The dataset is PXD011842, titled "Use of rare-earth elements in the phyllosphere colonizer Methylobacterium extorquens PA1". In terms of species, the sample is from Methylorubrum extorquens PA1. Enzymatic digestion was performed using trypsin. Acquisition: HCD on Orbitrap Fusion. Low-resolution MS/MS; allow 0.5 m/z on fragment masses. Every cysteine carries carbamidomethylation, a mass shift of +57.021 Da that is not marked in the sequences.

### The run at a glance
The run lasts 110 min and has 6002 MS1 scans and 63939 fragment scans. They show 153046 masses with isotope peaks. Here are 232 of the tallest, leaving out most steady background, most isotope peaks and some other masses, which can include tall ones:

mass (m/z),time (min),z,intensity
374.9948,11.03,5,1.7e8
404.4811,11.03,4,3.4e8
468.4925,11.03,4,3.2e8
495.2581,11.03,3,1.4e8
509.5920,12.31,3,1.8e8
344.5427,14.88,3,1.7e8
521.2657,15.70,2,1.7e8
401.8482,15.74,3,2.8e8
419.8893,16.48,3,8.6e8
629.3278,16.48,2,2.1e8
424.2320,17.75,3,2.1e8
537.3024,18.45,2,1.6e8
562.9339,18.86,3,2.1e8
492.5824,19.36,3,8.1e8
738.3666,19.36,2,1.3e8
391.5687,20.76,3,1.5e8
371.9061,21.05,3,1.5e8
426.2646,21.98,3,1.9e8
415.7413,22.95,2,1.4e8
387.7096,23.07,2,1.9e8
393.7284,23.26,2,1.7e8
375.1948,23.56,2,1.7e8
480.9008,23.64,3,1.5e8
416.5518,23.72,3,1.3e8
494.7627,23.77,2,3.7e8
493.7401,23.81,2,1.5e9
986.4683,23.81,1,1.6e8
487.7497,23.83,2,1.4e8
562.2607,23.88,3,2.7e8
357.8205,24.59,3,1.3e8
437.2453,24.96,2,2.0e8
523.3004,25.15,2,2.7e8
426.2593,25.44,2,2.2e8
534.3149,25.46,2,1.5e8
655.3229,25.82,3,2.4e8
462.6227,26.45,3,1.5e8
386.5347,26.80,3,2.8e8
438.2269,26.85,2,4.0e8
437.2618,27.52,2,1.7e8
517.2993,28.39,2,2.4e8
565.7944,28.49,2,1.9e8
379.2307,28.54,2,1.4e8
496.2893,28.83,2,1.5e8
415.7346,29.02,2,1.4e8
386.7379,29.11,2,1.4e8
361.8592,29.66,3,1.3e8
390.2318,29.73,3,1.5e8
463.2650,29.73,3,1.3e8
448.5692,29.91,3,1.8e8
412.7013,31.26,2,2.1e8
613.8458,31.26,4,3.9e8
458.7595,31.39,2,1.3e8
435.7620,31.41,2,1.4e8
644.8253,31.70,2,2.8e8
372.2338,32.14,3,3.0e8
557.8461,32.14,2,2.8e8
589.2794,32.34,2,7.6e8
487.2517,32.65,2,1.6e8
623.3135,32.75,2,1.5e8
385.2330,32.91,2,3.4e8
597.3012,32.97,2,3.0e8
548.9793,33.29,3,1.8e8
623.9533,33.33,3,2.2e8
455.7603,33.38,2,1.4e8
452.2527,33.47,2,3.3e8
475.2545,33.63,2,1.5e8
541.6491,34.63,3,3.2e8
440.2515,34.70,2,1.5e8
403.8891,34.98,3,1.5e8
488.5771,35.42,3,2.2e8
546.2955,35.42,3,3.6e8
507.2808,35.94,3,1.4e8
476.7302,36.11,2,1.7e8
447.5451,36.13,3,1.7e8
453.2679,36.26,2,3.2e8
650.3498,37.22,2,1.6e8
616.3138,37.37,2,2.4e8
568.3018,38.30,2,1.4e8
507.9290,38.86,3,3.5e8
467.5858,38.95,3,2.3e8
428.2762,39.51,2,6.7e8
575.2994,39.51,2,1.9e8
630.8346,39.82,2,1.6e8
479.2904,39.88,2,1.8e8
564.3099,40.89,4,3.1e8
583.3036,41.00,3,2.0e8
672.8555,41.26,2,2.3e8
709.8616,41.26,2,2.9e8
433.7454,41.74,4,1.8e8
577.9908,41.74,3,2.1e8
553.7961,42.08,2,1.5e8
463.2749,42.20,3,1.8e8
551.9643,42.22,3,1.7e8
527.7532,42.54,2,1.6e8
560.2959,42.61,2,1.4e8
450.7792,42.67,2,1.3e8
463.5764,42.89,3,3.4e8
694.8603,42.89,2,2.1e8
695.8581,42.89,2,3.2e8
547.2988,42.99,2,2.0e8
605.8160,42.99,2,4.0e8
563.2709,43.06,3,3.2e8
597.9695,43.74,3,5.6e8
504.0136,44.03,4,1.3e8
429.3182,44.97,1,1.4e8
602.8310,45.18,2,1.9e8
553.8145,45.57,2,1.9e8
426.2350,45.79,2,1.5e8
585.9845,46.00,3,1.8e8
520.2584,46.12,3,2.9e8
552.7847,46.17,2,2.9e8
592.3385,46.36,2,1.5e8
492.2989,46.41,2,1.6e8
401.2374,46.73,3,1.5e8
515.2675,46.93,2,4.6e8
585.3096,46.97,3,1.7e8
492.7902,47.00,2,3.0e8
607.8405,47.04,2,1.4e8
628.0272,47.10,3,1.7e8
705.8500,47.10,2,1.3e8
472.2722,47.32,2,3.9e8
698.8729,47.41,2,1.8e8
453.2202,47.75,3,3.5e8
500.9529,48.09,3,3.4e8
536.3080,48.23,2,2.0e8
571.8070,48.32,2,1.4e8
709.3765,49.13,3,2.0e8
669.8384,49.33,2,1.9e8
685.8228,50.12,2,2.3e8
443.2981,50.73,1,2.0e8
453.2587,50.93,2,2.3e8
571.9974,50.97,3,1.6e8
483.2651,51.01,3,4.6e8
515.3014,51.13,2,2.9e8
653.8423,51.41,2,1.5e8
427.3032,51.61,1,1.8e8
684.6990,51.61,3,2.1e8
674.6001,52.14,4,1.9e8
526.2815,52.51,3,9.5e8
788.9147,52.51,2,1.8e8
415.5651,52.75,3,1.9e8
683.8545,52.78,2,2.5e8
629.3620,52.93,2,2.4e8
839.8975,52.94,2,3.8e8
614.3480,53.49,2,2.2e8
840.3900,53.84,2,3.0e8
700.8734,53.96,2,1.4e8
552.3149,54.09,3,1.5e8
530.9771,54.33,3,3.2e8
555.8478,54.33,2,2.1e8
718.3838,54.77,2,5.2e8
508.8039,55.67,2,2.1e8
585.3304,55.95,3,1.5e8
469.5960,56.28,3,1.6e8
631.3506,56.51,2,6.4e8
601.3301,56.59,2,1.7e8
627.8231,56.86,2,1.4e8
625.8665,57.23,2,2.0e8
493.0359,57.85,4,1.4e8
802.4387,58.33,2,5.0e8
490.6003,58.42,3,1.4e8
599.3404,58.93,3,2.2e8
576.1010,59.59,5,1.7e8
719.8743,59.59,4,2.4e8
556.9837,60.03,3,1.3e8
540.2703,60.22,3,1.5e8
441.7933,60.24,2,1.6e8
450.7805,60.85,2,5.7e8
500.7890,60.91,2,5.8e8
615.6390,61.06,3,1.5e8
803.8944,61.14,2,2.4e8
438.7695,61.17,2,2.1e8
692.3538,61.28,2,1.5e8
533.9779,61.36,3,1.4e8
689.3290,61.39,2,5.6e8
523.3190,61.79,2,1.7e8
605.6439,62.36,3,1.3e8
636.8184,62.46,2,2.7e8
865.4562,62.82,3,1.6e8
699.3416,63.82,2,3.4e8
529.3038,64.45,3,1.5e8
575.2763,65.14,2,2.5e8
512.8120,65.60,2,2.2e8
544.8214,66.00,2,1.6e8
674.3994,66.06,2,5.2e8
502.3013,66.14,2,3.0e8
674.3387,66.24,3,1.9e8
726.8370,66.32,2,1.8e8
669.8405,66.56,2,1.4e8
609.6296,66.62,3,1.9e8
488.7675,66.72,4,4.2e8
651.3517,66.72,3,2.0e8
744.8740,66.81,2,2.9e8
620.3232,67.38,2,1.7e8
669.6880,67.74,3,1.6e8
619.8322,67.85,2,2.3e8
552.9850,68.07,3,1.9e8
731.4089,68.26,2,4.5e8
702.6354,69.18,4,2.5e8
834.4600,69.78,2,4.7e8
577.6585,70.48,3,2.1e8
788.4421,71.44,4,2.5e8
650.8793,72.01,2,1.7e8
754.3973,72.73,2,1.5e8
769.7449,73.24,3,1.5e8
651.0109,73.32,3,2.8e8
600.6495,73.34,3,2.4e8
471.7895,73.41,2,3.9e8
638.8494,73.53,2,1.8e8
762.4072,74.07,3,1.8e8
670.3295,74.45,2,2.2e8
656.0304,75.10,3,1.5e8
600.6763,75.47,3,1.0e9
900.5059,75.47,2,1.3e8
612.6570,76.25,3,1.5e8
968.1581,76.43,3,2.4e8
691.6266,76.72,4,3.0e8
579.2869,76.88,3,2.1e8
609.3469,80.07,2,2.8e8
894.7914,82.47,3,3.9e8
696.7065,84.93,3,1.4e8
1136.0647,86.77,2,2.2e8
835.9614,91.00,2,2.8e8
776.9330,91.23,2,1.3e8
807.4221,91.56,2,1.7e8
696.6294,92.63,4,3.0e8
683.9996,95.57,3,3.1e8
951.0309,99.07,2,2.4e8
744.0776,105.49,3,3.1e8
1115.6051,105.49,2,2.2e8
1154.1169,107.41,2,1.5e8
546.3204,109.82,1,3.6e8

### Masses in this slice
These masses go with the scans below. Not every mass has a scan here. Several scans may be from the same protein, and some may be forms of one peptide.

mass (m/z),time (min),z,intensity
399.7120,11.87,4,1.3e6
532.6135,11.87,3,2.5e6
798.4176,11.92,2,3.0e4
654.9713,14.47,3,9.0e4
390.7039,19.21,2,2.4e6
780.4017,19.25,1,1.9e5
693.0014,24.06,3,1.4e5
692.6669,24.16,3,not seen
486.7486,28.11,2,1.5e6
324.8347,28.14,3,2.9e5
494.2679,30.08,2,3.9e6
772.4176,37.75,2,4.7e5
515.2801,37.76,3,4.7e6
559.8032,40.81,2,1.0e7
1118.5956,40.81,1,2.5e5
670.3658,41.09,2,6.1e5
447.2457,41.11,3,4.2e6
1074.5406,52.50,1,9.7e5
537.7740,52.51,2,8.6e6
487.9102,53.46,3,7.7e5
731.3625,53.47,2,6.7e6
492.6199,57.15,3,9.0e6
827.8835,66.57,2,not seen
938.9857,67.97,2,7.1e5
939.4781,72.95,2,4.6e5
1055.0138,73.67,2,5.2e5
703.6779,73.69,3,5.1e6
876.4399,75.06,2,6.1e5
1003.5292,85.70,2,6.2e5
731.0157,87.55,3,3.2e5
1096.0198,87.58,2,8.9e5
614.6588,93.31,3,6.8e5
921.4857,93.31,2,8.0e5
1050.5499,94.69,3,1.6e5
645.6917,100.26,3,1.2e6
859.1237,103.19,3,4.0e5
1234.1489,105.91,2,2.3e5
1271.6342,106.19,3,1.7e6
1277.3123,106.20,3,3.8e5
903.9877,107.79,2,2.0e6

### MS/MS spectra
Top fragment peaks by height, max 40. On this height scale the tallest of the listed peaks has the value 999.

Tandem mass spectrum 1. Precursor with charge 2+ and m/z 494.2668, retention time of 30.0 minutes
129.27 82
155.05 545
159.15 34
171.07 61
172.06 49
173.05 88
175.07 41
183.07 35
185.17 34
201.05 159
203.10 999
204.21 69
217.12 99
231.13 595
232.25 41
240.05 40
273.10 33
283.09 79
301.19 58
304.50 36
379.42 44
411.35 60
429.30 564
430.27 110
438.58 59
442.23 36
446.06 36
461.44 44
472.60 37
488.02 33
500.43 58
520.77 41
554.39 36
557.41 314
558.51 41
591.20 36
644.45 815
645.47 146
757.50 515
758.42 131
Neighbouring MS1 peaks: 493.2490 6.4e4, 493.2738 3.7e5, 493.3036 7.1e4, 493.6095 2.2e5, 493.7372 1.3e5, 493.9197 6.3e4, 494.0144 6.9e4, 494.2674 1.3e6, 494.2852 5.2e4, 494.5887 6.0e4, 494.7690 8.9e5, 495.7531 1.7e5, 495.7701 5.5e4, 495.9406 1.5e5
Sequence: VMISGAPGAGK, secure, 99%
Protein: Two component, sigma54 specific, transcriptional regulator, Fis family (Mchl_3050, B7KRF2, Methylorubrum extorquens)
Fragment ions: 204.21 [y2]; 429.30 [y5]; 500.43 [y6]; 557.41 [y7]; 644.45 [y8]; 757.50 [y9]; 379.42 [y9^2+]; 231.13 [b2]; 411.35 [y5-H2O]; 203.10 [a2]; 129.27 [y1-H2O or y3-H2O^2+]; 430.27 [y5 isotope]; 558.51 [y7 isotope]; 645.47 [y8 isotope]; 758.42 [y9 isotope]

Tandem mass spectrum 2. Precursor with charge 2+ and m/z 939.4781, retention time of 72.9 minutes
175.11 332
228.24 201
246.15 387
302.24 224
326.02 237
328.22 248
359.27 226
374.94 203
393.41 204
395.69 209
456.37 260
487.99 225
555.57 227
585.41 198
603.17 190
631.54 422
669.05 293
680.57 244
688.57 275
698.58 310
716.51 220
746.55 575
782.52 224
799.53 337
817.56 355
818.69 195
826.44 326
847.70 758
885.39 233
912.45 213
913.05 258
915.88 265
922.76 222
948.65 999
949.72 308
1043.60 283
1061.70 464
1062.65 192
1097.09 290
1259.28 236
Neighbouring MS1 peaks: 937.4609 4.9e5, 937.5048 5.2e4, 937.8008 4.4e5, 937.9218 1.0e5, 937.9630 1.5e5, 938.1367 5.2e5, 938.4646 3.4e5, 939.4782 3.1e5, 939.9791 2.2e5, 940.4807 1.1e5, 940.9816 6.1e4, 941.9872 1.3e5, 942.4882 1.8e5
Sequence: SGTLDELTLTTN[Deamidated]GSQLAR, secure, 98%
Protein: GTP 3',8-cyclase (moaA, A0A2N9AQZ0, Methylorubrum extorquens)
Fragment ions: 175.11 [y1]; 631.54 [y6]; 746.55 [y7]; 847.70 [y8]; 948.65 [y9]; 1061.70 [y10]; 716.51 [b7]; 817.56 [b8]; 1043.60 [y10-H2O]; 228.24 [b3-H2O]; 456.37 [b5-H2O]; 585.41 [b6-H2O]; 698.58 [b7-H2O]; 799.53 [b8-H2O]; 688.57 [a7]; 246.15 [b3 or y2]; 359.27 [b4 or y3]; 818.69 [b8 isotope]; 949.72 [y9 isotope]; 1062.65 [y10 isotope]

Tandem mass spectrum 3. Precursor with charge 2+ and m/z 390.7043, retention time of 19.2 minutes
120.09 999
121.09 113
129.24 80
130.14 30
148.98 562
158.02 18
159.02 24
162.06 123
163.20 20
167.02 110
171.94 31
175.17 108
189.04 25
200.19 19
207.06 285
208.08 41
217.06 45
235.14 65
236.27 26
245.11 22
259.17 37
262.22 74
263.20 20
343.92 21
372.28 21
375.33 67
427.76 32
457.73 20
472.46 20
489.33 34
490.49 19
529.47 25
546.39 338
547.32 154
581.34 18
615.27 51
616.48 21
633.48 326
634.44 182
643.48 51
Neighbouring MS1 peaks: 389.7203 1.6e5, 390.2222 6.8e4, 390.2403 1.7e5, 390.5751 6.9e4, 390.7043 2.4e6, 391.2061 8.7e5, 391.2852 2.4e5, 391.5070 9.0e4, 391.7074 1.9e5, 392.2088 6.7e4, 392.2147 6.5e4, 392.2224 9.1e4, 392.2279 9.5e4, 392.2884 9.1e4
Sequence: FSGNISR, secure, 98%
Protein: Two component, sigma54 specific, transcriptional regulator, Fis family (Mchl_3050, B7KRF2, Methylorubrum extorquens)
Fragment ions: 175.17 [y1]; 262.22 [y2]; 375.33 [y3]; 489.33 [y4]; 546.39 [y5]; 633.48 [y6]; 235.14 [b2]; 217.06 [b2-H2O]; 207.06 [a2]; 547.32 [y5 isotope]

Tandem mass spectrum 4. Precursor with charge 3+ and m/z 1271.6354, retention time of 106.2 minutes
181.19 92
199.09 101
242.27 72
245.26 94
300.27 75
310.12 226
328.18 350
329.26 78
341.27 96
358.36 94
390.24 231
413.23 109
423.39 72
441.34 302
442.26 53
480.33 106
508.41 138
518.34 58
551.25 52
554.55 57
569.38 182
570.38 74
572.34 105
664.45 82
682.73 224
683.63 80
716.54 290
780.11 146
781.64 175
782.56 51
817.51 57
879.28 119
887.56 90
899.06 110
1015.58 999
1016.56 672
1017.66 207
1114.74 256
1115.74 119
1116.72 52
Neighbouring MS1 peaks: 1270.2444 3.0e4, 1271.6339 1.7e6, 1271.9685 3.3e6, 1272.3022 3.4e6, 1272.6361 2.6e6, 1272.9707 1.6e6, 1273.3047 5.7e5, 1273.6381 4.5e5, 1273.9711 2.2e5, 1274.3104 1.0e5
Sequence: LMILTQSDPDQDVTSEMLPTEIGALVPTTPTGAGGEK, probable, 90%
Protein: Two component, sigma54 specific, transcriptional regulator, Fis family (Mchl_3050, B7KRF2, Methylorubrum extorquens)
Fragment ions: 390.24 [y4]; 518.34 [y6]; 716.54 [y8]; 817.51 [y9]; 1015.58 [y11]; 508.41 [y11^2+]; 245.26 [b2]; 358.36 [b3]; 572.34 [b5]; 887.56 [b16^2+]; 554.55 [b5-H2O]; 1114.74 [y12 or b10]; 1016.56 [y11 isotope]

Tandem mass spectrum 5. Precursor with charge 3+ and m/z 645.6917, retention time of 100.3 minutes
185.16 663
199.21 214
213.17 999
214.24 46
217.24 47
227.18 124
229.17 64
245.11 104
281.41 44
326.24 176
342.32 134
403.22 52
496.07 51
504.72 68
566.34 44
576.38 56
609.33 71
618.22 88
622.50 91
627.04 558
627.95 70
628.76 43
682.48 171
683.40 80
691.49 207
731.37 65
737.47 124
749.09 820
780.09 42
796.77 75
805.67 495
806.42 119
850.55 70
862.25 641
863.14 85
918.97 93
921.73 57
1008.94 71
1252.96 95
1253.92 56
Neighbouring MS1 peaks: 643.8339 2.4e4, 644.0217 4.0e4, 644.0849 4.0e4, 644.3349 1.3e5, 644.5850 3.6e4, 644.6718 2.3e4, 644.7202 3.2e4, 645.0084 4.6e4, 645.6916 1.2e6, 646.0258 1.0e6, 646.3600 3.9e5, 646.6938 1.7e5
Sequence: VLLLDEPFSALDAFTRK, secure, 99%
Protein: ABC transporter ATP-binding protein (KEC54_01415, A0AAX3WFJ8, Methylorubrum extorquens)
Fragment ions: 622.50 [y5]; 737.47 [y6]; 850.55 [y7]; 921.73 [y8]; 504.72 [y9^2+]; 1252.96 [y11]; 627.04 [y11^2+]; 691.49 [y12^2+]; 749.09 [y13^2+]; 805.67 [y14^2+]; 862.25 [y15^2+]; 918.97 [y16^2+]; 213.17 [b2]; 326.24 [b3]; 342.32 [b6^2+]; 496.07 [y9-H2O^2+]; 682.48 [y12-H2O^2+]; 185.16 [a2]; 618.22 [y11-H2O^2+ or y11-NH3^2+]; 1253.92 [y11 isotope]

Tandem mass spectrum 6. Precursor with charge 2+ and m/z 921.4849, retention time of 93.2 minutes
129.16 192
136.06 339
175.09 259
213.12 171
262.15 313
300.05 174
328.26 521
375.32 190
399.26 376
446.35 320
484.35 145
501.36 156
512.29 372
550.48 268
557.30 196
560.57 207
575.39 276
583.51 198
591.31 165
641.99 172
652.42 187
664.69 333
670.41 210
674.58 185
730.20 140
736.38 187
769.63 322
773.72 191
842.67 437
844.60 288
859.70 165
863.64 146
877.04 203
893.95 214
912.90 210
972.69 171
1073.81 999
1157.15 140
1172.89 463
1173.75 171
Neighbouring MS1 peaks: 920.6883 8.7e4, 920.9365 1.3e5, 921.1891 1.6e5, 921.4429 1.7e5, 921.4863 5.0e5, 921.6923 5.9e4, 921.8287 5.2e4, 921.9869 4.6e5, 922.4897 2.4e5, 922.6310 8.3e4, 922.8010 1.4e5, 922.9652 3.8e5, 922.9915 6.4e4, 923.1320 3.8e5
Sequence: ASPDDALVTQAVVEAISR, secure, 99%
Protein: a variant or close relative of GTP 3',8-cyclase (moaA, A0A2N9AQZ0, Methylorubrum extorquens)
Fragment ions: 175.09 [y1]; 262.15 [y2]; 375.32 [y3]; 446.35 [y4]; 575.39 [y5]; 674.58 [y6]; 773.72 [y7]; 844.60 [y8]; 972.69 [y9]; 1073.81 [y10]; 1172.89 [y11]; 736.38 [y14^2+]; 842.67 [y16^2+]; 557.30 [b6]; 670.41 [b7]; 769.63 [b8]; 652.42 [b7-H2O]; 912.90 [precursor-H2O^2+]; 1173.75 [y11 isotope]

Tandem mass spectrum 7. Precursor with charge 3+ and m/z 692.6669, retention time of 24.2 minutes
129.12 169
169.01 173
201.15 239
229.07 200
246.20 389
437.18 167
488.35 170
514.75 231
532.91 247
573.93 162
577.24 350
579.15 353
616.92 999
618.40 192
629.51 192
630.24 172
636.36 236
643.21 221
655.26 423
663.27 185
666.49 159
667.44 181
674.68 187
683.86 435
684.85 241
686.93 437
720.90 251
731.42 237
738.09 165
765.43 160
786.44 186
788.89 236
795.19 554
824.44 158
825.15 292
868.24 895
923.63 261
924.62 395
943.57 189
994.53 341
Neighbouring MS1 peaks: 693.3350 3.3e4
Sequence: LDLSADKTTHAGTESSSEAR, secure, 99%
Protein: GTP 3',8-cyclase (moaA, A0A2N9AQZ0, Methylorubrum extorquens)
Fragment ions: 246.20 [y2]; 636.36 [y6]; 765.43 [y7]; 994.53 [y10]; 616.92 [y12^2+]; 667.44 [y13^2+]; 731.42 [y14^2+]; 788.89 [y15^2+]; 824.44 [y16^2+]; 868.24 [y17^2+]; 579.15 [y17^3+]; 924.62 [y18^2+]; 655.26 [y19^3+]; 229.07 [b2]; 577.24 [b11^2+]; 720.90 [b14^2+]; 618.40 [y6-H2O]; 532.91 [b10-H2O^2+]; 201.15 [a2]; 686.93 [precursor-H2O^3+]

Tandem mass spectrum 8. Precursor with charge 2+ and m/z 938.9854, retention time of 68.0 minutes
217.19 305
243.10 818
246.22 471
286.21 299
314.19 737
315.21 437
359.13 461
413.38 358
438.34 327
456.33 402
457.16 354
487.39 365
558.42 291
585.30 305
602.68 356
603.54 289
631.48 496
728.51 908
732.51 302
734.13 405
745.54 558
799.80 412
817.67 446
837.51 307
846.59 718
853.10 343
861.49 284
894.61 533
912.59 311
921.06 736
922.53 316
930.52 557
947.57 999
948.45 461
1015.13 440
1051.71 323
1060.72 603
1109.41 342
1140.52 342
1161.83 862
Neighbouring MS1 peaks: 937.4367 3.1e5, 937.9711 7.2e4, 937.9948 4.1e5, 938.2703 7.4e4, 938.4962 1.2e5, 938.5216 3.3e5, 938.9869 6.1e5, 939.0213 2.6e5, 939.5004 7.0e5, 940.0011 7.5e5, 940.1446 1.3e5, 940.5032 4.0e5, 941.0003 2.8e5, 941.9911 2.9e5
Sequence: SGTLDELTLTTNGSQLAR, secure, 99%
Protein: GTP 3',8-cyclase (moaA, A0A2N9AQZ0, Methylorubrum extorquens)
Fragment ions: 487.39 [y4]; 631.48 [y6]; 745.54 [y7]; 846.59 [y8]; 947.57 [y9]; 1060.72 [y10]; 1161.83 [y11]; 456.33 [b5-H2O]; 912.59 [b9-H2O]; 246.22 [y2 or b3]; 948.45 [y9 isotope]

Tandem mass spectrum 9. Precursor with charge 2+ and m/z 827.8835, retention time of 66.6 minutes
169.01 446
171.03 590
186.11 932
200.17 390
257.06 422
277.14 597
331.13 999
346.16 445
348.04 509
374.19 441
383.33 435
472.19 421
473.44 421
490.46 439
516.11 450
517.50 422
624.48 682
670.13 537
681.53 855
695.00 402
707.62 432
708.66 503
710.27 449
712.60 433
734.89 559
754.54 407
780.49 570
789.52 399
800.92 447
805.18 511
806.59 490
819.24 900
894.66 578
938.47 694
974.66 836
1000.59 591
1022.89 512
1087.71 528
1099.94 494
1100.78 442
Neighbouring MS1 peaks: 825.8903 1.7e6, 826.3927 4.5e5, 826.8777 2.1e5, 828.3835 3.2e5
Sequence: LYMCLGQEDAADLR, uncertain, 45%
Protein: GTP 3',8-cyclase (moaA, A0A2N9AQZ0, Methylorubrum extorquens), if the peptide is right
Fragment ions: 789.52 [y7]; 974.66 [y9]; 1087.71 [y10]; 624.48 [y11^2+]; 277.14 [b2]; 681.53 [b5]; 819.24 [precursor-H2O^2+]

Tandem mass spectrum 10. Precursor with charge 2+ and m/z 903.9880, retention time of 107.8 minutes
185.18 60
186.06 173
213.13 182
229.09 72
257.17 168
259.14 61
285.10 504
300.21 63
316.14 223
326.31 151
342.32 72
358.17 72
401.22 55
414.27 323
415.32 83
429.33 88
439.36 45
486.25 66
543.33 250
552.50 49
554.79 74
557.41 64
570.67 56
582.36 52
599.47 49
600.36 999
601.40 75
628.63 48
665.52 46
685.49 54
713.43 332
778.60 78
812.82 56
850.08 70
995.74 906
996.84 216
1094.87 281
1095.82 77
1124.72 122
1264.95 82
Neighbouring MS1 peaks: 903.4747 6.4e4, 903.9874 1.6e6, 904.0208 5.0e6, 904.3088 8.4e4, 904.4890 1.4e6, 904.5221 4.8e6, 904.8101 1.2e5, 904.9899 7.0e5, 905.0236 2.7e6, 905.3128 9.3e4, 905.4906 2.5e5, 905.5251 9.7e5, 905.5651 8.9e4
Compared with scan 5, the neutral mass is about 128.09 Da lighter. The peaks in common include scan 5's b2 and b3. Moved by the same mass: that scan's y11 to 1124.72 (y10 here).
Sequence: VLLLDEPFSALDAFTR, probable, 90%
Protein: ABC transporter ATP-binding protein (KEC54_01415, A0AAX3WFJ8, Methylorubrum extorquens)
Fragment ions: 1124.72 [y10]; 213.13 [b2]; 326.31 [b3]; 439.36 [b4]; 259.14 [y2-NH3]; 665.52 [b6-H2O]; 185.18 [a2]

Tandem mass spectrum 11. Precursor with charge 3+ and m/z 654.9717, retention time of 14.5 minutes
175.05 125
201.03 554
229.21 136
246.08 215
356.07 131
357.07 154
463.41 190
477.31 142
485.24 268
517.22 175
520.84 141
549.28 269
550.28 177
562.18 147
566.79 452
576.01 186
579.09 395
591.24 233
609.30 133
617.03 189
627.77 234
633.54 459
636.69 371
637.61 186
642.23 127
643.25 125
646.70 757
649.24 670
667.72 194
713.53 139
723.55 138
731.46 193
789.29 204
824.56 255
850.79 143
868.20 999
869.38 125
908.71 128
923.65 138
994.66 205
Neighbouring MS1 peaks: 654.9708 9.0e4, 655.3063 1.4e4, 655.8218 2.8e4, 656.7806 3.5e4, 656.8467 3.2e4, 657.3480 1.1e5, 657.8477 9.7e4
Compared with scan 7, the neutral mass is about 113.09 Da lighter. Recurring here: scan 7's y2, y6, y10, y13^2+, y15^2+, y16^2+, y17^2+ and y17^3+. Moved by the same mass, divided by the ion's charge: scan 7's b11^2+ to 520.84 (b10^2+ here).
Sequence: DLSADKTTHAGTESSSEAR, secure, 99%
Protein: GTP 3',8-cyclase (moaA, A0A2N9AQZ0, Methylorubrum extorquens)
Fragment ions: 175.05 [y1]; 246.08 [y2]; 549.28 [y5]; 636.69 [y6]; 923.65 [y9]; 994.66 [y10]; 667.72 [y13^2+]; 789.29 [y15^2+]; 824.56 [y16^2+]; 868.20 [y17^2+]; 579.09 [y17^3+]; 229.21 [b2]; 520.84 [b10^2+]; 713.53 [b7-H2O]; 201.03 [a2]; 617.03 [y12^2+ or y18^3+]; 731.46 [b7 or y14^2+]; 649.24 [precursor-H2O^3+]; 637.61 [y6 isotope]

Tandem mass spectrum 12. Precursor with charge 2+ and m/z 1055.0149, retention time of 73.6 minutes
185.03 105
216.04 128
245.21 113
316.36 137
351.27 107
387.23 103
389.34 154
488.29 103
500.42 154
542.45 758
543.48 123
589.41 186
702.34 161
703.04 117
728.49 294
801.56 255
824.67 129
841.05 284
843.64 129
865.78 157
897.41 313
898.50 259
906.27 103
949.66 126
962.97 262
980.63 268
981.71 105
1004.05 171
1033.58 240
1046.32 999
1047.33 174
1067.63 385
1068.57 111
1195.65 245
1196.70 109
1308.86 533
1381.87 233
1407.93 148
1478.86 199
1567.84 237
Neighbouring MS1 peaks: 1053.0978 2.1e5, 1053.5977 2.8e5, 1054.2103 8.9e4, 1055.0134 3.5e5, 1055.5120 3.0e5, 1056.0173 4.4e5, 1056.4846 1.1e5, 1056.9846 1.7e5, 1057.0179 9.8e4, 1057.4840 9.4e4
Sequence: IAEDAMAVLQSHDWPGNVR, secure, 99%
Protein: Two component, sigma54 specific, transcriptional regulator, Fis family (Mchl_3050, B7KRF2, Methylorubrum extorquens)
Fragment ions: 542.45 [y5]; 728.49 [y6]; 843.64 [y7]; 980.63 [y8]; 1067.63 [y9]; 1195.65 [y10]; 1308.86 [y11]; 1407.93 [y12]; 1478.86 [y13]; 841.05 [y15^2+]; 500.42 [b5]; 702.34 [b7]; 801.56 [b8]; 1381.87 [b13]; 1567.84 [b14]; 589.41 [y10-H2O^2+]; 1046.32 [precursor-H2O^2+]; 543.48 [y5 isotope]; 981.71 [y8 isotope]; 1068.57 [y9 isotope]; 1196.70 [y10 isotope]

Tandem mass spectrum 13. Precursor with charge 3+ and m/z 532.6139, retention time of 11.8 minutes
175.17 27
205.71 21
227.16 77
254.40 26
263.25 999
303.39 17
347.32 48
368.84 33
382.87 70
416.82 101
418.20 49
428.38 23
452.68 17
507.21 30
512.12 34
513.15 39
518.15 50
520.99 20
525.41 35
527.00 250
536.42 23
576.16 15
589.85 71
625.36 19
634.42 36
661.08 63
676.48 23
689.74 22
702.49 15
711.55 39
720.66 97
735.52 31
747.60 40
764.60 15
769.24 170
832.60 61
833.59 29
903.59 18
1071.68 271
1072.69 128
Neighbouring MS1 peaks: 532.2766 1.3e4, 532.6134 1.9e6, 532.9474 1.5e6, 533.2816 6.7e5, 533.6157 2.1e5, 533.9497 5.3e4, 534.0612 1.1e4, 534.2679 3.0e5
Sequence: RPRDPAAPTSEAATR, secure, 99%
Protein: ABC transporter ATP-binding protein (KEC54_01415, A0AAX3WFJ8, Methylorubrum extorquens)
Fragment ions: 175.17 [y1]; 347.32 [y3]; 418.20 [y4]; 634.42 [y6]; 735.52 [y7]; 832.60 [y8]; 416.82 [y8^2+]; 903.59 [y9]; 1071.68 [y11]; 536.42 [y11^2+]; 720.66 [y14^2+]; 254.40 [b2]; 205.71 [b3^2+]; 263.25 [b4^2+]; 764.60 [b7]; 382.87 [b7^2+]; 589.85 [b11^2+]; 661.08 [b13^2+]; 676.48 [b6-NH3]; 527.00 [precursor-H2O^3+]; 833.59 [y8 isotope]; 1072.69 [y11 isotope]

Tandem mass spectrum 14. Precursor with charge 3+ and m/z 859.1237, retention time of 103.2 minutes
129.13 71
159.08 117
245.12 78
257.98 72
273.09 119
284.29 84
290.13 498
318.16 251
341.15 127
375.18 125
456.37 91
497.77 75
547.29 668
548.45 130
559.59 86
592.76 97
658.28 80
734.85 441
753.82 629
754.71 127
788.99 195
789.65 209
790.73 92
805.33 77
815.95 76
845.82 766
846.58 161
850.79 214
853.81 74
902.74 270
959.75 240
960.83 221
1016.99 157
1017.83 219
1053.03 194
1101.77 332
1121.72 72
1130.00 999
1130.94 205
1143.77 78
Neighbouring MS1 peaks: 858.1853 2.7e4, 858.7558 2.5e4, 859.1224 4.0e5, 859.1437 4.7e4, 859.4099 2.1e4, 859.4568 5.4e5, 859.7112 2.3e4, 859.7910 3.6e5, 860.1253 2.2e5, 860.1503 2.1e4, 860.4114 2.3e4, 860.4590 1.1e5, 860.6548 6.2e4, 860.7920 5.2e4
Sequence: MWGPADDILAPVRPAPLIDPFQR, probable, 90%
Protein: GTP 3',8-cyclase (moaA, A0A2N9AQZ0, Methylorubrum extorquens)
Fragment ions: 547.29 [y4]; 788.99 [y14^2+]; 845.82 [y15^2+]; 959.75 [y17^2+]; 1016.99 [y18^2+]; 1053.03 [y19^2+]; 734.85 [y20^3+]; 1130.00 [y21^2+]; 318.16 [b2]; 375.18 [b3]; 658.28 [b6]; 290.13 [a2]; 753.82 [y13^2+ or y21^3+]; 159.08 [imm W]; 548.45 [y4 isotope]

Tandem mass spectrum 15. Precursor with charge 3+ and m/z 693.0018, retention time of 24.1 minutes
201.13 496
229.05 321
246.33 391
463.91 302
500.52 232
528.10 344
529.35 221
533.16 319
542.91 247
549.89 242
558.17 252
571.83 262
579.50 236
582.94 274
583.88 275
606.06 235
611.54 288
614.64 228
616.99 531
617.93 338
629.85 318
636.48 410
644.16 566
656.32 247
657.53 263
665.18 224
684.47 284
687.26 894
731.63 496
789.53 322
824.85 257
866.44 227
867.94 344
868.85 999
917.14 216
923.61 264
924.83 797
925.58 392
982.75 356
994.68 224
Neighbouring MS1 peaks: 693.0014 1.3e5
Sequence: LDLSADKTTHAGTESSSEAR isolated at M+1, secure, 99%
Protein: GTP 3',8-cyclase (moaA, A0A2N9AQZ0, Methylorubrum extorquens)
Fragment ions: 246.33 [y2]; 636.48 [y6]; 866.44 [y8]; 923.61 [y9]; 994.68 [y10]; 731.63 [y14^2+]; 824.85 [y16^2+]; 867.94 [y17^2+]; 924.83 [y18^2+]; 500.52 [b5]; 606.06 [b12^2+]; 656.32 [b13^2+]; 201.13 [a2]; 616.99 [y12^2+ or y18^3+]

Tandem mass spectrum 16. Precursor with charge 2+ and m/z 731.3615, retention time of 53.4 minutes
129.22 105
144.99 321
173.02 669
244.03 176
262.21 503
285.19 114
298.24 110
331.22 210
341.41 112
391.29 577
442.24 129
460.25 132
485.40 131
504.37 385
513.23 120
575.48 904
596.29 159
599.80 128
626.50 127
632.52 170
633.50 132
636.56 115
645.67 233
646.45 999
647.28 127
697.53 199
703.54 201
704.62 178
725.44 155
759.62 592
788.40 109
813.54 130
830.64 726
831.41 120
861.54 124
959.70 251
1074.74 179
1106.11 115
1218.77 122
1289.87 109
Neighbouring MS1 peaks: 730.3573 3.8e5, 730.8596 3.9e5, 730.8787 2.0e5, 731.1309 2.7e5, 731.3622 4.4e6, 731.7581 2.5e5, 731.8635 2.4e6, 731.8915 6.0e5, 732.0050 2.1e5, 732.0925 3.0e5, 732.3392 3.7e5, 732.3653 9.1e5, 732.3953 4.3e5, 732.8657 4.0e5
Sequence: TAAGSDEALAAIESR, secure, 99%
Protein: Two component, sigma54 specific, transcriptional regulator, Fis family (Mchl_3050, B7KRF2, Methylorubrum extorquens)
Fragment ions: 262.21 [y2]; 391.29 [y3]; 504.37 [y4]; 575.48 [y5]; 646.45 [y6]; 759.62 [y7]; 830.64 [y8]; 959.70 [y9]; 1074.74 [y10]; 1218.77 [y12]; 1289.87 [y13]; 645.67 [y13^2+]; 173.02 [b2]; 244.03 [b3]; 632.52 [b7]; 703.54 [b8]; 813.54 [y8-NH3]; 636.56 [y13-H2O^2+]; 485.40 [b6-H2O]; 144.99 [a2]; 647.28 [y6 isotope]

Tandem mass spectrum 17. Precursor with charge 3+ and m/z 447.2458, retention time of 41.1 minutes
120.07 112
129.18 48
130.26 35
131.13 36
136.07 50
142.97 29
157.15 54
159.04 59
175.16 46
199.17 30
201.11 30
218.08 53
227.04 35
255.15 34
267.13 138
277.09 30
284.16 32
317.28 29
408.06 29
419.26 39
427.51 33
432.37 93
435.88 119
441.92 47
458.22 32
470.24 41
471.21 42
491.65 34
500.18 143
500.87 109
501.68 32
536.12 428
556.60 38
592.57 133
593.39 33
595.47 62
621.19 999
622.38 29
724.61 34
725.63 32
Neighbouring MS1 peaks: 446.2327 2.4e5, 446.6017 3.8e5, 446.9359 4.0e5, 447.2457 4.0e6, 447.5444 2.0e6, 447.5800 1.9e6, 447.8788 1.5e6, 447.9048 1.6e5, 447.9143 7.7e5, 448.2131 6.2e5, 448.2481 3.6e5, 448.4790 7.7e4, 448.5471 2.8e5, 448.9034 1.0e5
Sequence: VGLAEQAGRWPR, secure, 99%
Protein: ABC transporter ATP-binding protein (KEC54_01415, A0AAX3WFJ8, Methylorubrum extorquens)
Fragment ions: 175.16 [y1]; 458.22 [y3]; 435.88 [y7^2+]; 500.18 [y8^2+]; 536.12 [y9^2+]; 592.57 [y10^2+]; 621.19 [y11^2+]; 470.24 [b5]; 255.15 [y2-NH3]; 129.18 [a2]; 159.04 [imm W]

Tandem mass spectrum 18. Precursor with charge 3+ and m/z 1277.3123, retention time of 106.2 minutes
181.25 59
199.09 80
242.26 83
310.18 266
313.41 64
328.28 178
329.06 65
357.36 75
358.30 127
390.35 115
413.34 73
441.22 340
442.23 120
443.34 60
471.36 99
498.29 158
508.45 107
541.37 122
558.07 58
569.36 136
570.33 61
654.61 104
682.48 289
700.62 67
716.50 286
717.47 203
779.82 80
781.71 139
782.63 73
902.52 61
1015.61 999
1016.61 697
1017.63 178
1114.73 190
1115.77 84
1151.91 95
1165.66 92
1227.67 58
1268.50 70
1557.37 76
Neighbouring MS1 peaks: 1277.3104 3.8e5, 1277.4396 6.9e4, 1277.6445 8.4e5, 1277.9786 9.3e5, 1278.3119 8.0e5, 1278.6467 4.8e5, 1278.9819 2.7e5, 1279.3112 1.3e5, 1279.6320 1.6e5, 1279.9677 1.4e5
Sequence: LMILTQSDPDQDVTSEM[Oxidation]LPTEIGALVPTTPTGAGGEK isolated at M+1, probable, 85%
Protein: Two component, sigma54 specific, transcriptional regulator, Fis family (Mchl_3050, B7KRF2, Methylorubrum extorquens)
Fragment ions: 390.35 [y4]; 310.18 [y7^2+]; 716.50 [y8]; 1015.61 [y11]; 508.45 [y11^2+]; 1114.73 [y12]; 358.30 [b3]; 471.36 [b4]; 700.62 [b6]; 902.52 [b8]; 1557.37 [b29^2+]; 682.48 [b6-H2O]; 1016.61 [y11 isotope]; 1115.77 [y12 isotope]

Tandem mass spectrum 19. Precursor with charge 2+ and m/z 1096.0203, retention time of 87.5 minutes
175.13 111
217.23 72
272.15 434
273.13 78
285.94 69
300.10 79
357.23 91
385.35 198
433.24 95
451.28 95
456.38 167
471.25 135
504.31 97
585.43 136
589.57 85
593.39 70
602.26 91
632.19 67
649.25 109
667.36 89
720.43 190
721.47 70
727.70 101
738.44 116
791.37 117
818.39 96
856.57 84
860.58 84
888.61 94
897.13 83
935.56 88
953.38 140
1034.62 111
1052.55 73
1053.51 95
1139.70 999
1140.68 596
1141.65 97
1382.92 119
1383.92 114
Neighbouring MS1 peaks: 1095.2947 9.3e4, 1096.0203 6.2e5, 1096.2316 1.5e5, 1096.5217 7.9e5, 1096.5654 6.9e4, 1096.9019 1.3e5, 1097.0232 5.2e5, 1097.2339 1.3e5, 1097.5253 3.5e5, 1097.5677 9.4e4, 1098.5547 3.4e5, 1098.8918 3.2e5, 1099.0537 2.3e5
Sequence: SESFTDAASGVPWEAAEALPR, secure, 99%
Protein: Methionine biosynthesis protein MetW (metW, A0AAX3WK66, Methylorubrum extorquens)
Fragment ions: 175.13 [y1]; 272.15 [y2]; 385.35 [y3]; 456.38 [y4]; 585.43 [y5]; 856.57 [y8]; 1139.70 [y10]; 1382.92 [y13]; 217.23 [b2]; 451.28 [b4]; 667.36 [b6]; 738.44 [b7]; 953.38 [b10]; 1052.55 [b11]; 433.24 [b4-H2O]; 649.25 [b6-H2O]; 720.43 [b7-H2O]; 791.37 [b8-H2O]; 1034.62 [b11-H2O]; 727.70 [y14^2+ or y7]; 935.56 [b10-H2O or y18-H2O^2+]; 721.47 [b7-H2O isotope]; 1140.68 [y10 isotope]; 1383.92 [y13 isotope]

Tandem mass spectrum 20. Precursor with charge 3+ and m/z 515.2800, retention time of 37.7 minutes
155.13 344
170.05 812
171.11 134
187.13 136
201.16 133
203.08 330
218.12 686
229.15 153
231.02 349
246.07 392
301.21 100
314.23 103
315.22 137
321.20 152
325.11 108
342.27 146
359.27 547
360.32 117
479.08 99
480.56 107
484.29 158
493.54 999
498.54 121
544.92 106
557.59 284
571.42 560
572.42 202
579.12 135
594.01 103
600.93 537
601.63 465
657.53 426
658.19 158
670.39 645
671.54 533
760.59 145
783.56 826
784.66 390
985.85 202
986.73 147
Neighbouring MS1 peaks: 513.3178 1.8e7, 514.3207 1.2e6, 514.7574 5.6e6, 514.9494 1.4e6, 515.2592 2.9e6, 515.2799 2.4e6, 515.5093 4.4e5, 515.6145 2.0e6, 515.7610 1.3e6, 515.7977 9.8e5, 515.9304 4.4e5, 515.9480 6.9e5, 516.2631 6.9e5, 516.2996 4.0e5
Against scan 1, the neutral mass is about 556.30 Da heavier. Recurring here: scan 1's b2. Shifted by that mass, divided by the ion's charge: scan 1's y2 to 760.59 (y7 here), y5 to 985.85 (y10 here), y9^2+ to 657.53 (y14^2+ here).
Sequence: VMISGAPGAGKELSAR, probable, 90%
Protein: Two component, sigma54 specific, transcriptional regulator, Fis family (Mchl_3050, B7KRF2, Methylorubrum extorquens)
Fragment ions: 246.07 [y2]; 760.59 [y7]; 985.85 [y10]; 493.54 [y10^2+]; 557.59 [y12^2+]; 600.93 [y13^2+]; 657.53 [y14^2+]; 231.02 [b2]; 229.15 [y2-NH3]; 315.22 [y3-H2O]; 484.29 [y10-H2O^2+]; 203.08 [a2]; 986.73 [y10 isotope]

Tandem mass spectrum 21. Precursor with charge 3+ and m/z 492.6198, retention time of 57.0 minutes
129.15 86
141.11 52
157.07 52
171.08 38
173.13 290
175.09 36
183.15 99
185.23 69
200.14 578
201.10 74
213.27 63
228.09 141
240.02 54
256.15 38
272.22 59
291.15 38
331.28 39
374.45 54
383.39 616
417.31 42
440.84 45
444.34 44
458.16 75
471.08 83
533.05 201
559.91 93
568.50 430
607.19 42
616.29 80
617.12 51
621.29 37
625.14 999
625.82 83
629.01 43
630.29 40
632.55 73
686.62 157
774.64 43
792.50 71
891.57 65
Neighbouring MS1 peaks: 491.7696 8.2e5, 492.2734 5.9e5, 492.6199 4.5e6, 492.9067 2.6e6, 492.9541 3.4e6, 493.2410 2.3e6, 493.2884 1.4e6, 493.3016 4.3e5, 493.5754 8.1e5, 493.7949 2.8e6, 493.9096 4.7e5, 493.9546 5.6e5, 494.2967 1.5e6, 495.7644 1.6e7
Sequence: NILAALDHSLRPR, secure, 99%
Protein: ABC transporter ATP-binding protein (KEC54_01415, A0AAX3WFJ8, Methylorubrum extorquens)
Fragment ions: 175.09 [y1]; 272.22 [y2]; 383.39 [y6^2+]; 440.84 [y7^2+]; 533.05 [y9^2+]; 568.50 [y10^2+]; 625.14 [y11^2+]; 228.09 [b2]; 157.07 [y1-H2O]; 200.14 [a2]; 616.29 [y11-H2O^2+ or y11-NH3^2+]

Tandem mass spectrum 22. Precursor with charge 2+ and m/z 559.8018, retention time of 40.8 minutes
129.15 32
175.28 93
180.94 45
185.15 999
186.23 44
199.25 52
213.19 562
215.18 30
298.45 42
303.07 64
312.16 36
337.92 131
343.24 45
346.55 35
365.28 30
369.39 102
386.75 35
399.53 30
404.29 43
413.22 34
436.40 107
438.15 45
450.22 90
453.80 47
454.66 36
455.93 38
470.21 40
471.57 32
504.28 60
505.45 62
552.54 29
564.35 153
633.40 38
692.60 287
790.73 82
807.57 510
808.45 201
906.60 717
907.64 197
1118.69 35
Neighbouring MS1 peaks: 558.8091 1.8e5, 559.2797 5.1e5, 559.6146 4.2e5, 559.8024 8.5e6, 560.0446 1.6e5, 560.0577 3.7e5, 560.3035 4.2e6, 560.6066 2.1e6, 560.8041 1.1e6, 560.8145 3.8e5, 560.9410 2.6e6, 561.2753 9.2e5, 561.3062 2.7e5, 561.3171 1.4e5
Sequence: VLVDQNFQR, secure, 99%
Protein: Two component, sigma54 specific, transcriptional regulator, Fis family (Mchl_3050, B7KRF2, Methylorubrum extorquens)
Fragment ions: 175.28 [y1]; 450.22 [y3]; 564.35 [y4]; 692.60 [y5]; 807.57 [y6]; 404.29 [y6^2+]; 906.60 [y7]; 453.80 [y7^2+]; 213.19 [b2]; 312.16 [b3]; 185.15 [a2]; 808.45 [y6 isotope]; 907.64 [y7 isotope]

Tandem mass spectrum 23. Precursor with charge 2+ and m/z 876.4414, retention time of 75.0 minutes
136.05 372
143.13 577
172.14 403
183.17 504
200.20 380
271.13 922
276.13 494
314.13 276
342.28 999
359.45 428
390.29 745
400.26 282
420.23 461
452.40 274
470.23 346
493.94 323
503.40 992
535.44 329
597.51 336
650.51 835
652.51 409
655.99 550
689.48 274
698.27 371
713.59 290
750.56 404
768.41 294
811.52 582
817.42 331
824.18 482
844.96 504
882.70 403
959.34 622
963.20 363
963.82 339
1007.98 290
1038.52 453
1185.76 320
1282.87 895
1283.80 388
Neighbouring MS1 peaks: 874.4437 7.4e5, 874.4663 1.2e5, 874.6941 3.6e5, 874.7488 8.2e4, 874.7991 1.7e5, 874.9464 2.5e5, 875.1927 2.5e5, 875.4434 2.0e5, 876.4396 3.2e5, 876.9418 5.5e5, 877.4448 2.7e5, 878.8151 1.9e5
Sequence: AAQAQGFDEALFLNTR, secure, 99%
Protein: Probable branched-chain-amino-acid aminotransferase (Mchl_4274, B7L2K6, Methylorubrum extorquens)
Fragment ions: 276.13 [y2]; 390.29 [y3]; 503.40 [y4]; 650.51 [y5]; 963.82 [y8]; 1282.87 [y11]; 143.13 [b2]; 271.13 [b3]; 342.28 [b4]; 470.23 [b5]; 452.40 [b5-H2O]; 314.13 [a4]; 1283.80 [y11 isotope]

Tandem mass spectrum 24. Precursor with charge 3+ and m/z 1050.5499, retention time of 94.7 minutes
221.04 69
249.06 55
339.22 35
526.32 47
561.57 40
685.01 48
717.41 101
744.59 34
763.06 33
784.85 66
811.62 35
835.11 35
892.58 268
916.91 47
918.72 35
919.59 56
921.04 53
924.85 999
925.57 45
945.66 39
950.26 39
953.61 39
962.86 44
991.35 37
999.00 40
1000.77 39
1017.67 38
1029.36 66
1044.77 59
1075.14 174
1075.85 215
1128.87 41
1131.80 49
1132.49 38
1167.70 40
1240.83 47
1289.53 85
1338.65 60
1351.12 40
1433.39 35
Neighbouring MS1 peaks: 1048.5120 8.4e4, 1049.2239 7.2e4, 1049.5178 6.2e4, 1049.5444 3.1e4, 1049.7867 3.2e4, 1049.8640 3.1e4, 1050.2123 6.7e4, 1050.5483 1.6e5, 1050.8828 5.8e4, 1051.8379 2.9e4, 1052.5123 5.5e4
Sequence: no reliable match

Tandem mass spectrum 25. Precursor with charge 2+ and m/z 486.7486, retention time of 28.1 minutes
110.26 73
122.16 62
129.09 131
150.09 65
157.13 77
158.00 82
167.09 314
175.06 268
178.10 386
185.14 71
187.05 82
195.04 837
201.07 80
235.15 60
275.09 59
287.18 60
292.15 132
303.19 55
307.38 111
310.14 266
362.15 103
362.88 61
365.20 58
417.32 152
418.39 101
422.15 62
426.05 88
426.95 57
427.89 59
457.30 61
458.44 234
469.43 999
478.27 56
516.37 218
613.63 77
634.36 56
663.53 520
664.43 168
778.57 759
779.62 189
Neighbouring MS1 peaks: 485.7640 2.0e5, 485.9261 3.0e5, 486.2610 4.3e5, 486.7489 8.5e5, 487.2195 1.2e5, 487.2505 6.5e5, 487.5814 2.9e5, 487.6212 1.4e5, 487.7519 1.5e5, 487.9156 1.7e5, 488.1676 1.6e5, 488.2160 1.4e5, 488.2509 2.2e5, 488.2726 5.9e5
Sequence: GHDFVIER, secure, 99%
Protein: GTP 3',8-cyclase (moaA, A0A2N9AQZ0, Methylorubrum extorquens)
Fragment ions: 175.06 [y1]; 417.32 [y3]; 516.37 [y4]; 663.53 [y5]; 778.57 [y6]; 458.44 [y7^2+]; 195.04 [b2]; 310.14 [b3]; 457.30 [b4]; 157.13 [y1-H2O]; 158.00 [y1-NH3]; 287.18 [y2-NH3]; 292.15 [b3-H2O]; 167.09 [a2]; 110.26 [imm H]; 664.43 [y5 isotope]; 779.62 [y6 isotope]

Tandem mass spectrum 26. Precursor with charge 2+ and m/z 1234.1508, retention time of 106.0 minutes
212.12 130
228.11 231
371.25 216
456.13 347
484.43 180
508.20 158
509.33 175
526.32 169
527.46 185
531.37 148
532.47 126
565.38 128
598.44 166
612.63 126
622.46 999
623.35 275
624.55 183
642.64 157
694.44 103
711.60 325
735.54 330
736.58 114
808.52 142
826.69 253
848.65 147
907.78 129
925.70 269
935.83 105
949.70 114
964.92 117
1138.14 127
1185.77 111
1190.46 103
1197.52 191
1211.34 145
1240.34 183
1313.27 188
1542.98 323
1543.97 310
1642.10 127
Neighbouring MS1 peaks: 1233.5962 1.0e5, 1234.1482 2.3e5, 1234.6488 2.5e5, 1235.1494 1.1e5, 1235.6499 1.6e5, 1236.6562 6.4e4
Sequence: ALEGINLDVPNAEIVALIGGSGCGK, probable, 90%
Protein: ABC transporter ATP-binding protein (KEC54_01415, A0AAX3WFJ8, Methylorubrum extorquens)
Fragment ions: 565.38 [y6]; 622.46 [y7]; 735.54 [y8]; 848.65 [y9]; 1542.98 [y16]; 1642.10 [y17]; 935.83 [y19^2+]; 371.25 [b4]; 484.43 [b5]; 598.44 [b6]; 711.60 [b7]; 826.69 [b8]; 925.70 [b9]; 694.44 [b7-NH3]; 808.52 [b8-H2O]; 907.78 [b9-H2O]; 623.35 [y7 isotope]; 736.58 [y8 isotope]; 1543.97 [y16 isotope]

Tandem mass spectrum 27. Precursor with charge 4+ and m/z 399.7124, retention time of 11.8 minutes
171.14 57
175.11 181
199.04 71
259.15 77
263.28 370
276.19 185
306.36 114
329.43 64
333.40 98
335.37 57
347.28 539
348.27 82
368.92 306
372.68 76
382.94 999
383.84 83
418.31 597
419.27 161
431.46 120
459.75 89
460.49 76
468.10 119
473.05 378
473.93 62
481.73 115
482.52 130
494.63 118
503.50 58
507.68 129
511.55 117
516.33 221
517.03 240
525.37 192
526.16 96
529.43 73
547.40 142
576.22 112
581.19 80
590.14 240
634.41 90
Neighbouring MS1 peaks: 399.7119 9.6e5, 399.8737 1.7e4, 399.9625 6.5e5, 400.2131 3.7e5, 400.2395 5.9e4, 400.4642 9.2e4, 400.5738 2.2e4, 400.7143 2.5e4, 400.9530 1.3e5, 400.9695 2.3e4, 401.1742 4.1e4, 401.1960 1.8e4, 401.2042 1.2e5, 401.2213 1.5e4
Same neutral mass as scan 13, at another charge and at about the same time. The peaks in common include that scan's b4^2+, b7^2+, b11^2+, y1, y3, y4 and y6.
Sequence: RPRDPAAPTSEAATR, secure, 99%
Protein: ABC transporter ATP-binding protein (KEC54_01415, A0AAX3WFJ8, Methylorubrum extorquens)
Fragment ions: 175.11 [y1]; 276.19 [y2]; 347.28 [y3]; 418.31 [y4]; 547.40 [y5]; 634.41 [y6]; 263.28 [b4^2+]; 382.94 [b7^2+]; 431.46 [b8^2+]; 481.73 [b9^2+]; 590.14 [b11^2+]; 259.15 [y2-NH3]; 529.43 [y5-H2O]; 473.05 [b9-H2O^2+]; 516.33 [b10-H2O^2+]; 525.37 [b4 or b10^2+]; 419.27 [y4 isotope]

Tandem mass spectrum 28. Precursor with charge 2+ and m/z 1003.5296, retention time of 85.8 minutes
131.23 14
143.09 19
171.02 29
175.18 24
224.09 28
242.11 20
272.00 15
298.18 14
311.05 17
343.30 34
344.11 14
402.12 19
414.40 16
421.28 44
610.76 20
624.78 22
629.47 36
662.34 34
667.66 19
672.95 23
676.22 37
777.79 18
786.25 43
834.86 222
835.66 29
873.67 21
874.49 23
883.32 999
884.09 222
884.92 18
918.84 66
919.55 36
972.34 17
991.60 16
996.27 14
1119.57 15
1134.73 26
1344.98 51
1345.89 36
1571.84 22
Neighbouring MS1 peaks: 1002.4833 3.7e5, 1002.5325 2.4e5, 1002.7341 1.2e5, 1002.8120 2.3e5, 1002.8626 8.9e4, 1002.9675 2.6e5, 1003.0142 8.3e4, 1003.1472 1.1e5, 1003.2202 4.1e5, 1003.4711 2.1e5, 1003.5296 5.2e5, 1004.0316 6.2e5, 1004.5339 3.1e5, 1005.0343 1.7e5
Sequence: GLAPPPEPNPFLFGSAAPAR, secure, 99%
Protein: Probable branched-chain-amino-acid aminotransferase (Mchl_4274, B7L2K6, Methylorubrum extorquens)
Fragment ions: 175.18 [y1]; 343.30 [y3]; 414.40 [y4]; 629.47 [y7]; 624.78 [y12^2+]; 1344.98 [y13]; 672.95 [y13^2+]; 786.25 [y15^2+]; 834.86 [y16^2+]; 883.32 [y17^2+]; 918.84 [y18^2+]; 171.02 [b2]; 662.34 [b7]; 873.67 [b9]; 224.09 [b3-H2O]; 1345.89 [y13 isotope]

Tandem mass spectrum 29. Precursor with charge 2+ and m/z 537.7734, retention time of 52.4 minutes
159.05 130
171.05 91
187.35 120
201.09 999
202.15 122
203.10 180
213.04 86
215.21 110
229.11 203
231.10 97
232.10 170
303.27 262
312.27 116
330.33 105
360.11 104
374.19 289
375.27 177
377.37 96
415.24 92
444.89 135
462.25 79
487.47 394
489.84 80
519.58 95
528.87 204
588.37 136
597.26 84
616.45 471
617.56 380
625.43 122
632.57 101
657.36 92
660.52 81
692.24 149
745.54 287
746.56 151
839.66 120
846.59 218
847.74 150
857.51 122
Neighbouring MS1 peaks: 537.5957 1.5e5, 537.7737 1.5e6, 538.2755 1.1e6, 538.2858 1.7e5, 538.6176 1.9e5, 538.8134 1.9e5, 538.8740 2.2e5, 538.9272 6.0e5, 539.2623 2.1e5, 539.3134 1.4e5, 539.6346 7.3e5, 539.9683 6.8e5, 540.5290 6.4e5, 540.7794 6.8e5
Sequence: DLTEEIAAGR, secure, 99%
Protein: Two component, sigma54 specific, transcriptional regulator, Fis family (Mchl_3050, B7KRF2, Methylorubrum extorquens)
Fragment ions: 232.10 [y2]; 303.27 [y3]; 374.19 [y4]; 487.47 [y5]; 616.45 [y6]; 745.54 [y7]; 846.59 [y8]; 229.11 [b2]; 330.33 [b3]; 588.37 [b5]; 215.21 [y2-NH3]; 312.27 [b3-H2O]; 201.09 [a2]; 528.87 [precursor-H2O^2+]; 746.56 [y7 isotope]; 847.74 [y8 isotope]

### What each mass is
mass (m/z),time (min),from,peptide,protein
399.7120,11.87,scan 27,RPRDPAAPTSEAATR,ABC transporter ATP-binding protein (A0AAX3WFJ8)
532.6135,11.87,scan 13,RPRDPAAPTSEAATR,ABC transporter ATP-binding protein (A0AAX3WFJ8)
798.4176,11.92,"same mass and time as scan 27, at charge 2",RPRDPAAPTSEAATR,ABC transporter ATP-binding protein (A0AAX3WFJ8)
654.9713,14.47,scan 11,DLSADKTTHAGTESSSEAR,moaA
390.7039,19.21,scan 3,FSGNISR,"Two component, sigma54 specific, transcriptional regulator, Fis family (B7KRF2)"
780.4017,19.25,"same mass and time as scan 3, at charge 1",FSGNISR,"Two component, sigma54 specific, transcriptional regulator, Fis family (B7KRF2)"
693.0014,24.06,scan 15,LDLSADKTTHAGTESSSEAR isolated at M+1,moaA
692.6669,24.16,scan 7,LDLSADKTTHAGTESSSEAR,moaA
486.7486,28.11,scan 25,GHDFVIER,moaA
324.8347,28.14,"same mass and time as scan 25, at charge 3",GHDFVIER,moaA
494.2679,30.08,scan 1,VMISGAPGAGK,"Two component, sigma54 specific, transcriptional regulator, Fis family (B7KRF2)"
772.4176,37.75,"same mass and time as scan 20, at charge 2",VMISGAPGAGKELSAR,"Two component, sigma54 specific, transcriptional regulator, Fis family (B7KRF2)"
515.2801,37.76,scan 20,VMISGAPGAGKELSAR,"Two component, sigma54 specific, transcriptional regulator, Fis family (B7KRF2)"
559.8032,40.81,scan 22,VLVDQNFQR,"Two component, sigma54 specific, transcriptional regulator, Fis family (B7KRF2)"
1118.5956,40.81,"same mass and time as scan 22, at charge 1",VLVDQNFQR,"Two component, sigma54 specific, transcriptional regulator, Fis family (B7KRF2)"
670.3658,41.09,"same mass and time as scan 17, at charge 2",VGLAEQAGRWPR,ABC transporter ATP-binding protein (A0AAX3WFJ8)
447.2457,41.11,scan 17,VGLAEQAGRWPR,ABC transporter ATP-binding protein (A0AAX3WFJ8)
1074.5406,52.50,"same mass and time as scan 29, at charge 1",DLTEEIAAGR,"Two component, sigma54 specific, transcriptional regulator, Fis family (B7KRF2)"
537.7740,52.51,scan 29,DLTEEIAAGR,"Two component, sigma54 specific, transcriptional regulator, Fis family (B7KRF2)"
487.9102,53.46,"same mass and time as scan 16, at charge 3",TAAGSDEALAAIESR,"Two component, sigma54 specific, transcriptional regulator, Fis family (B7KRF2)"
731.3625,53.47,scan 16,TAAGSDEALAAIESR,"Two component, sigma54 specific, transcriptional regulator, Fis family (B7KRF2)"
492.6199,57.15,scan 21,NILAALDHSLRPR,ABC transporter ATP-binding protein (A0AAX3WFJ8)
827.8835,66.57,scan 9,LYMCLGQEDAADLR (only a guess),"moaA, if the peptide is right"
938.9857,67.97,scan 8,SGTLDELTLTTNGSQLAR,moaA
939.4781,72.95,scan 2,SGTLDELTLTTN[Deamidated]GSQLAR,moaA
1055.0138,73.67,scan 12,IAEDAMAVLQSHDWPGNVR,"Two component, sigma54 specific, transcriptional regulator, Fis family (B7KRF2)"
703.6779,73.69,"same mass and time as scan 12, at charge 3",IAEDAMAVLQSHDWPGNVR,"Two component, sigma54 specific, transcriptional regulator, Fis family (B7KRF2)"
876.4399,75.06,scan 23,AAQAQGFDEALFLNTR,Probable branched-chain-amino-acid aminotransferase (B7L2K6)
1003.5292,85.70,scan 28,GLAPPPEPNPFLFGSAAPAR,Probable branched-chain-amino-acid aminotransferase (B7L2K6)
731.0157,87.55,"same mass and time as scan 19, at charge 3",SESFTDAASGVPWEAAEALPR,metW
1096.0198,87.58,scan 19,SESFTDAASGVPWEAAEALPR,metW
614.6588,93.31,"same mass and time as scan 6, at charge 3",ASPDDALVTQAVVEAISR,a variant or close relative of moaA
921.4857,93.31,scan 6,ASPDDALVTQAVVEAISR,a variant or close relative of moaA
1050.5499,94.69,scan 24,unknown,-
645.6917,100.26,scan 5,VLLLDEPFSALDAFTRK,ABC transporter ATP-binding protein (A0AAX3WFJ8)
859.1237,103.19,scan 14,MWGPADDILAPVRPAPLIDPFQR,moaA
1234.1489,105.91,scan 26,ALEGINLDVPNAEIVALIGGSGCGK,ABC transporter ATP-binding protein (A0AAX3WFJ8)
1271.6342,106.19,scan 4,LMILTQSDPDQDVTSEMLPTEIGALVPTTPTGAGGEK,"Two component, sigma54 specific, transcriptional regulator, Fis family (B7KRF2)"
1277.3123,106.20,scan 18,LMILTQSDPDQDVTSEM[Oxidation]LPTEIGALVPTTPTGAGGEK isolated at M+1,"Two component, sigma54 specific, transcriptional regulator, Fis family (B7KRF2)"
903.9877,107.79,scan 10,VLLLDEPFSALDAFTR,ABC transporter ATP-binding protein (A0AAX3WFJ8)

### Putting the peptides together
- Scans 1, 3, 4, 12, 16, 18, 20, 22 and 29: 8 peptides of Two component, sigma54 specific, transcriptional regulator, Fis family (Mchl_3050, B7KRF2, Methylorubrum extorquens). These scans cover residues 31-45, 166-181, 254-262, 282-291, 339-357, 366-402 and 427-433 of its 456 residues.
- Scans 2, 6, 7, 8, 11, 14, 15 and 25: 6 peptides of GTP 3',8-cyclase (moaA, A0A2N9AQZ0, Methylorubrum extorquens) or of its close relatives. Scan 9 may belong here too.
- Scans 5, 10, 13, 17, 21, 26 and 27: 6 peptides of ABC transporter ATP-binding protein (KEC54_01415, A0AAX3WFJ8, Methylorubrum extorquens). These scans cover residues 17-41, 115-126, 148-164 and 218-245 of its 259 residues.
- Scans 23 and 28: 2 peptides of Probable branched-chain-amino-acid aminotransferase (Mchl_4274, B7L2K6, Methylorubrum extorquens). These scans cover residues 94-113 and 153-168 of its 285 residues.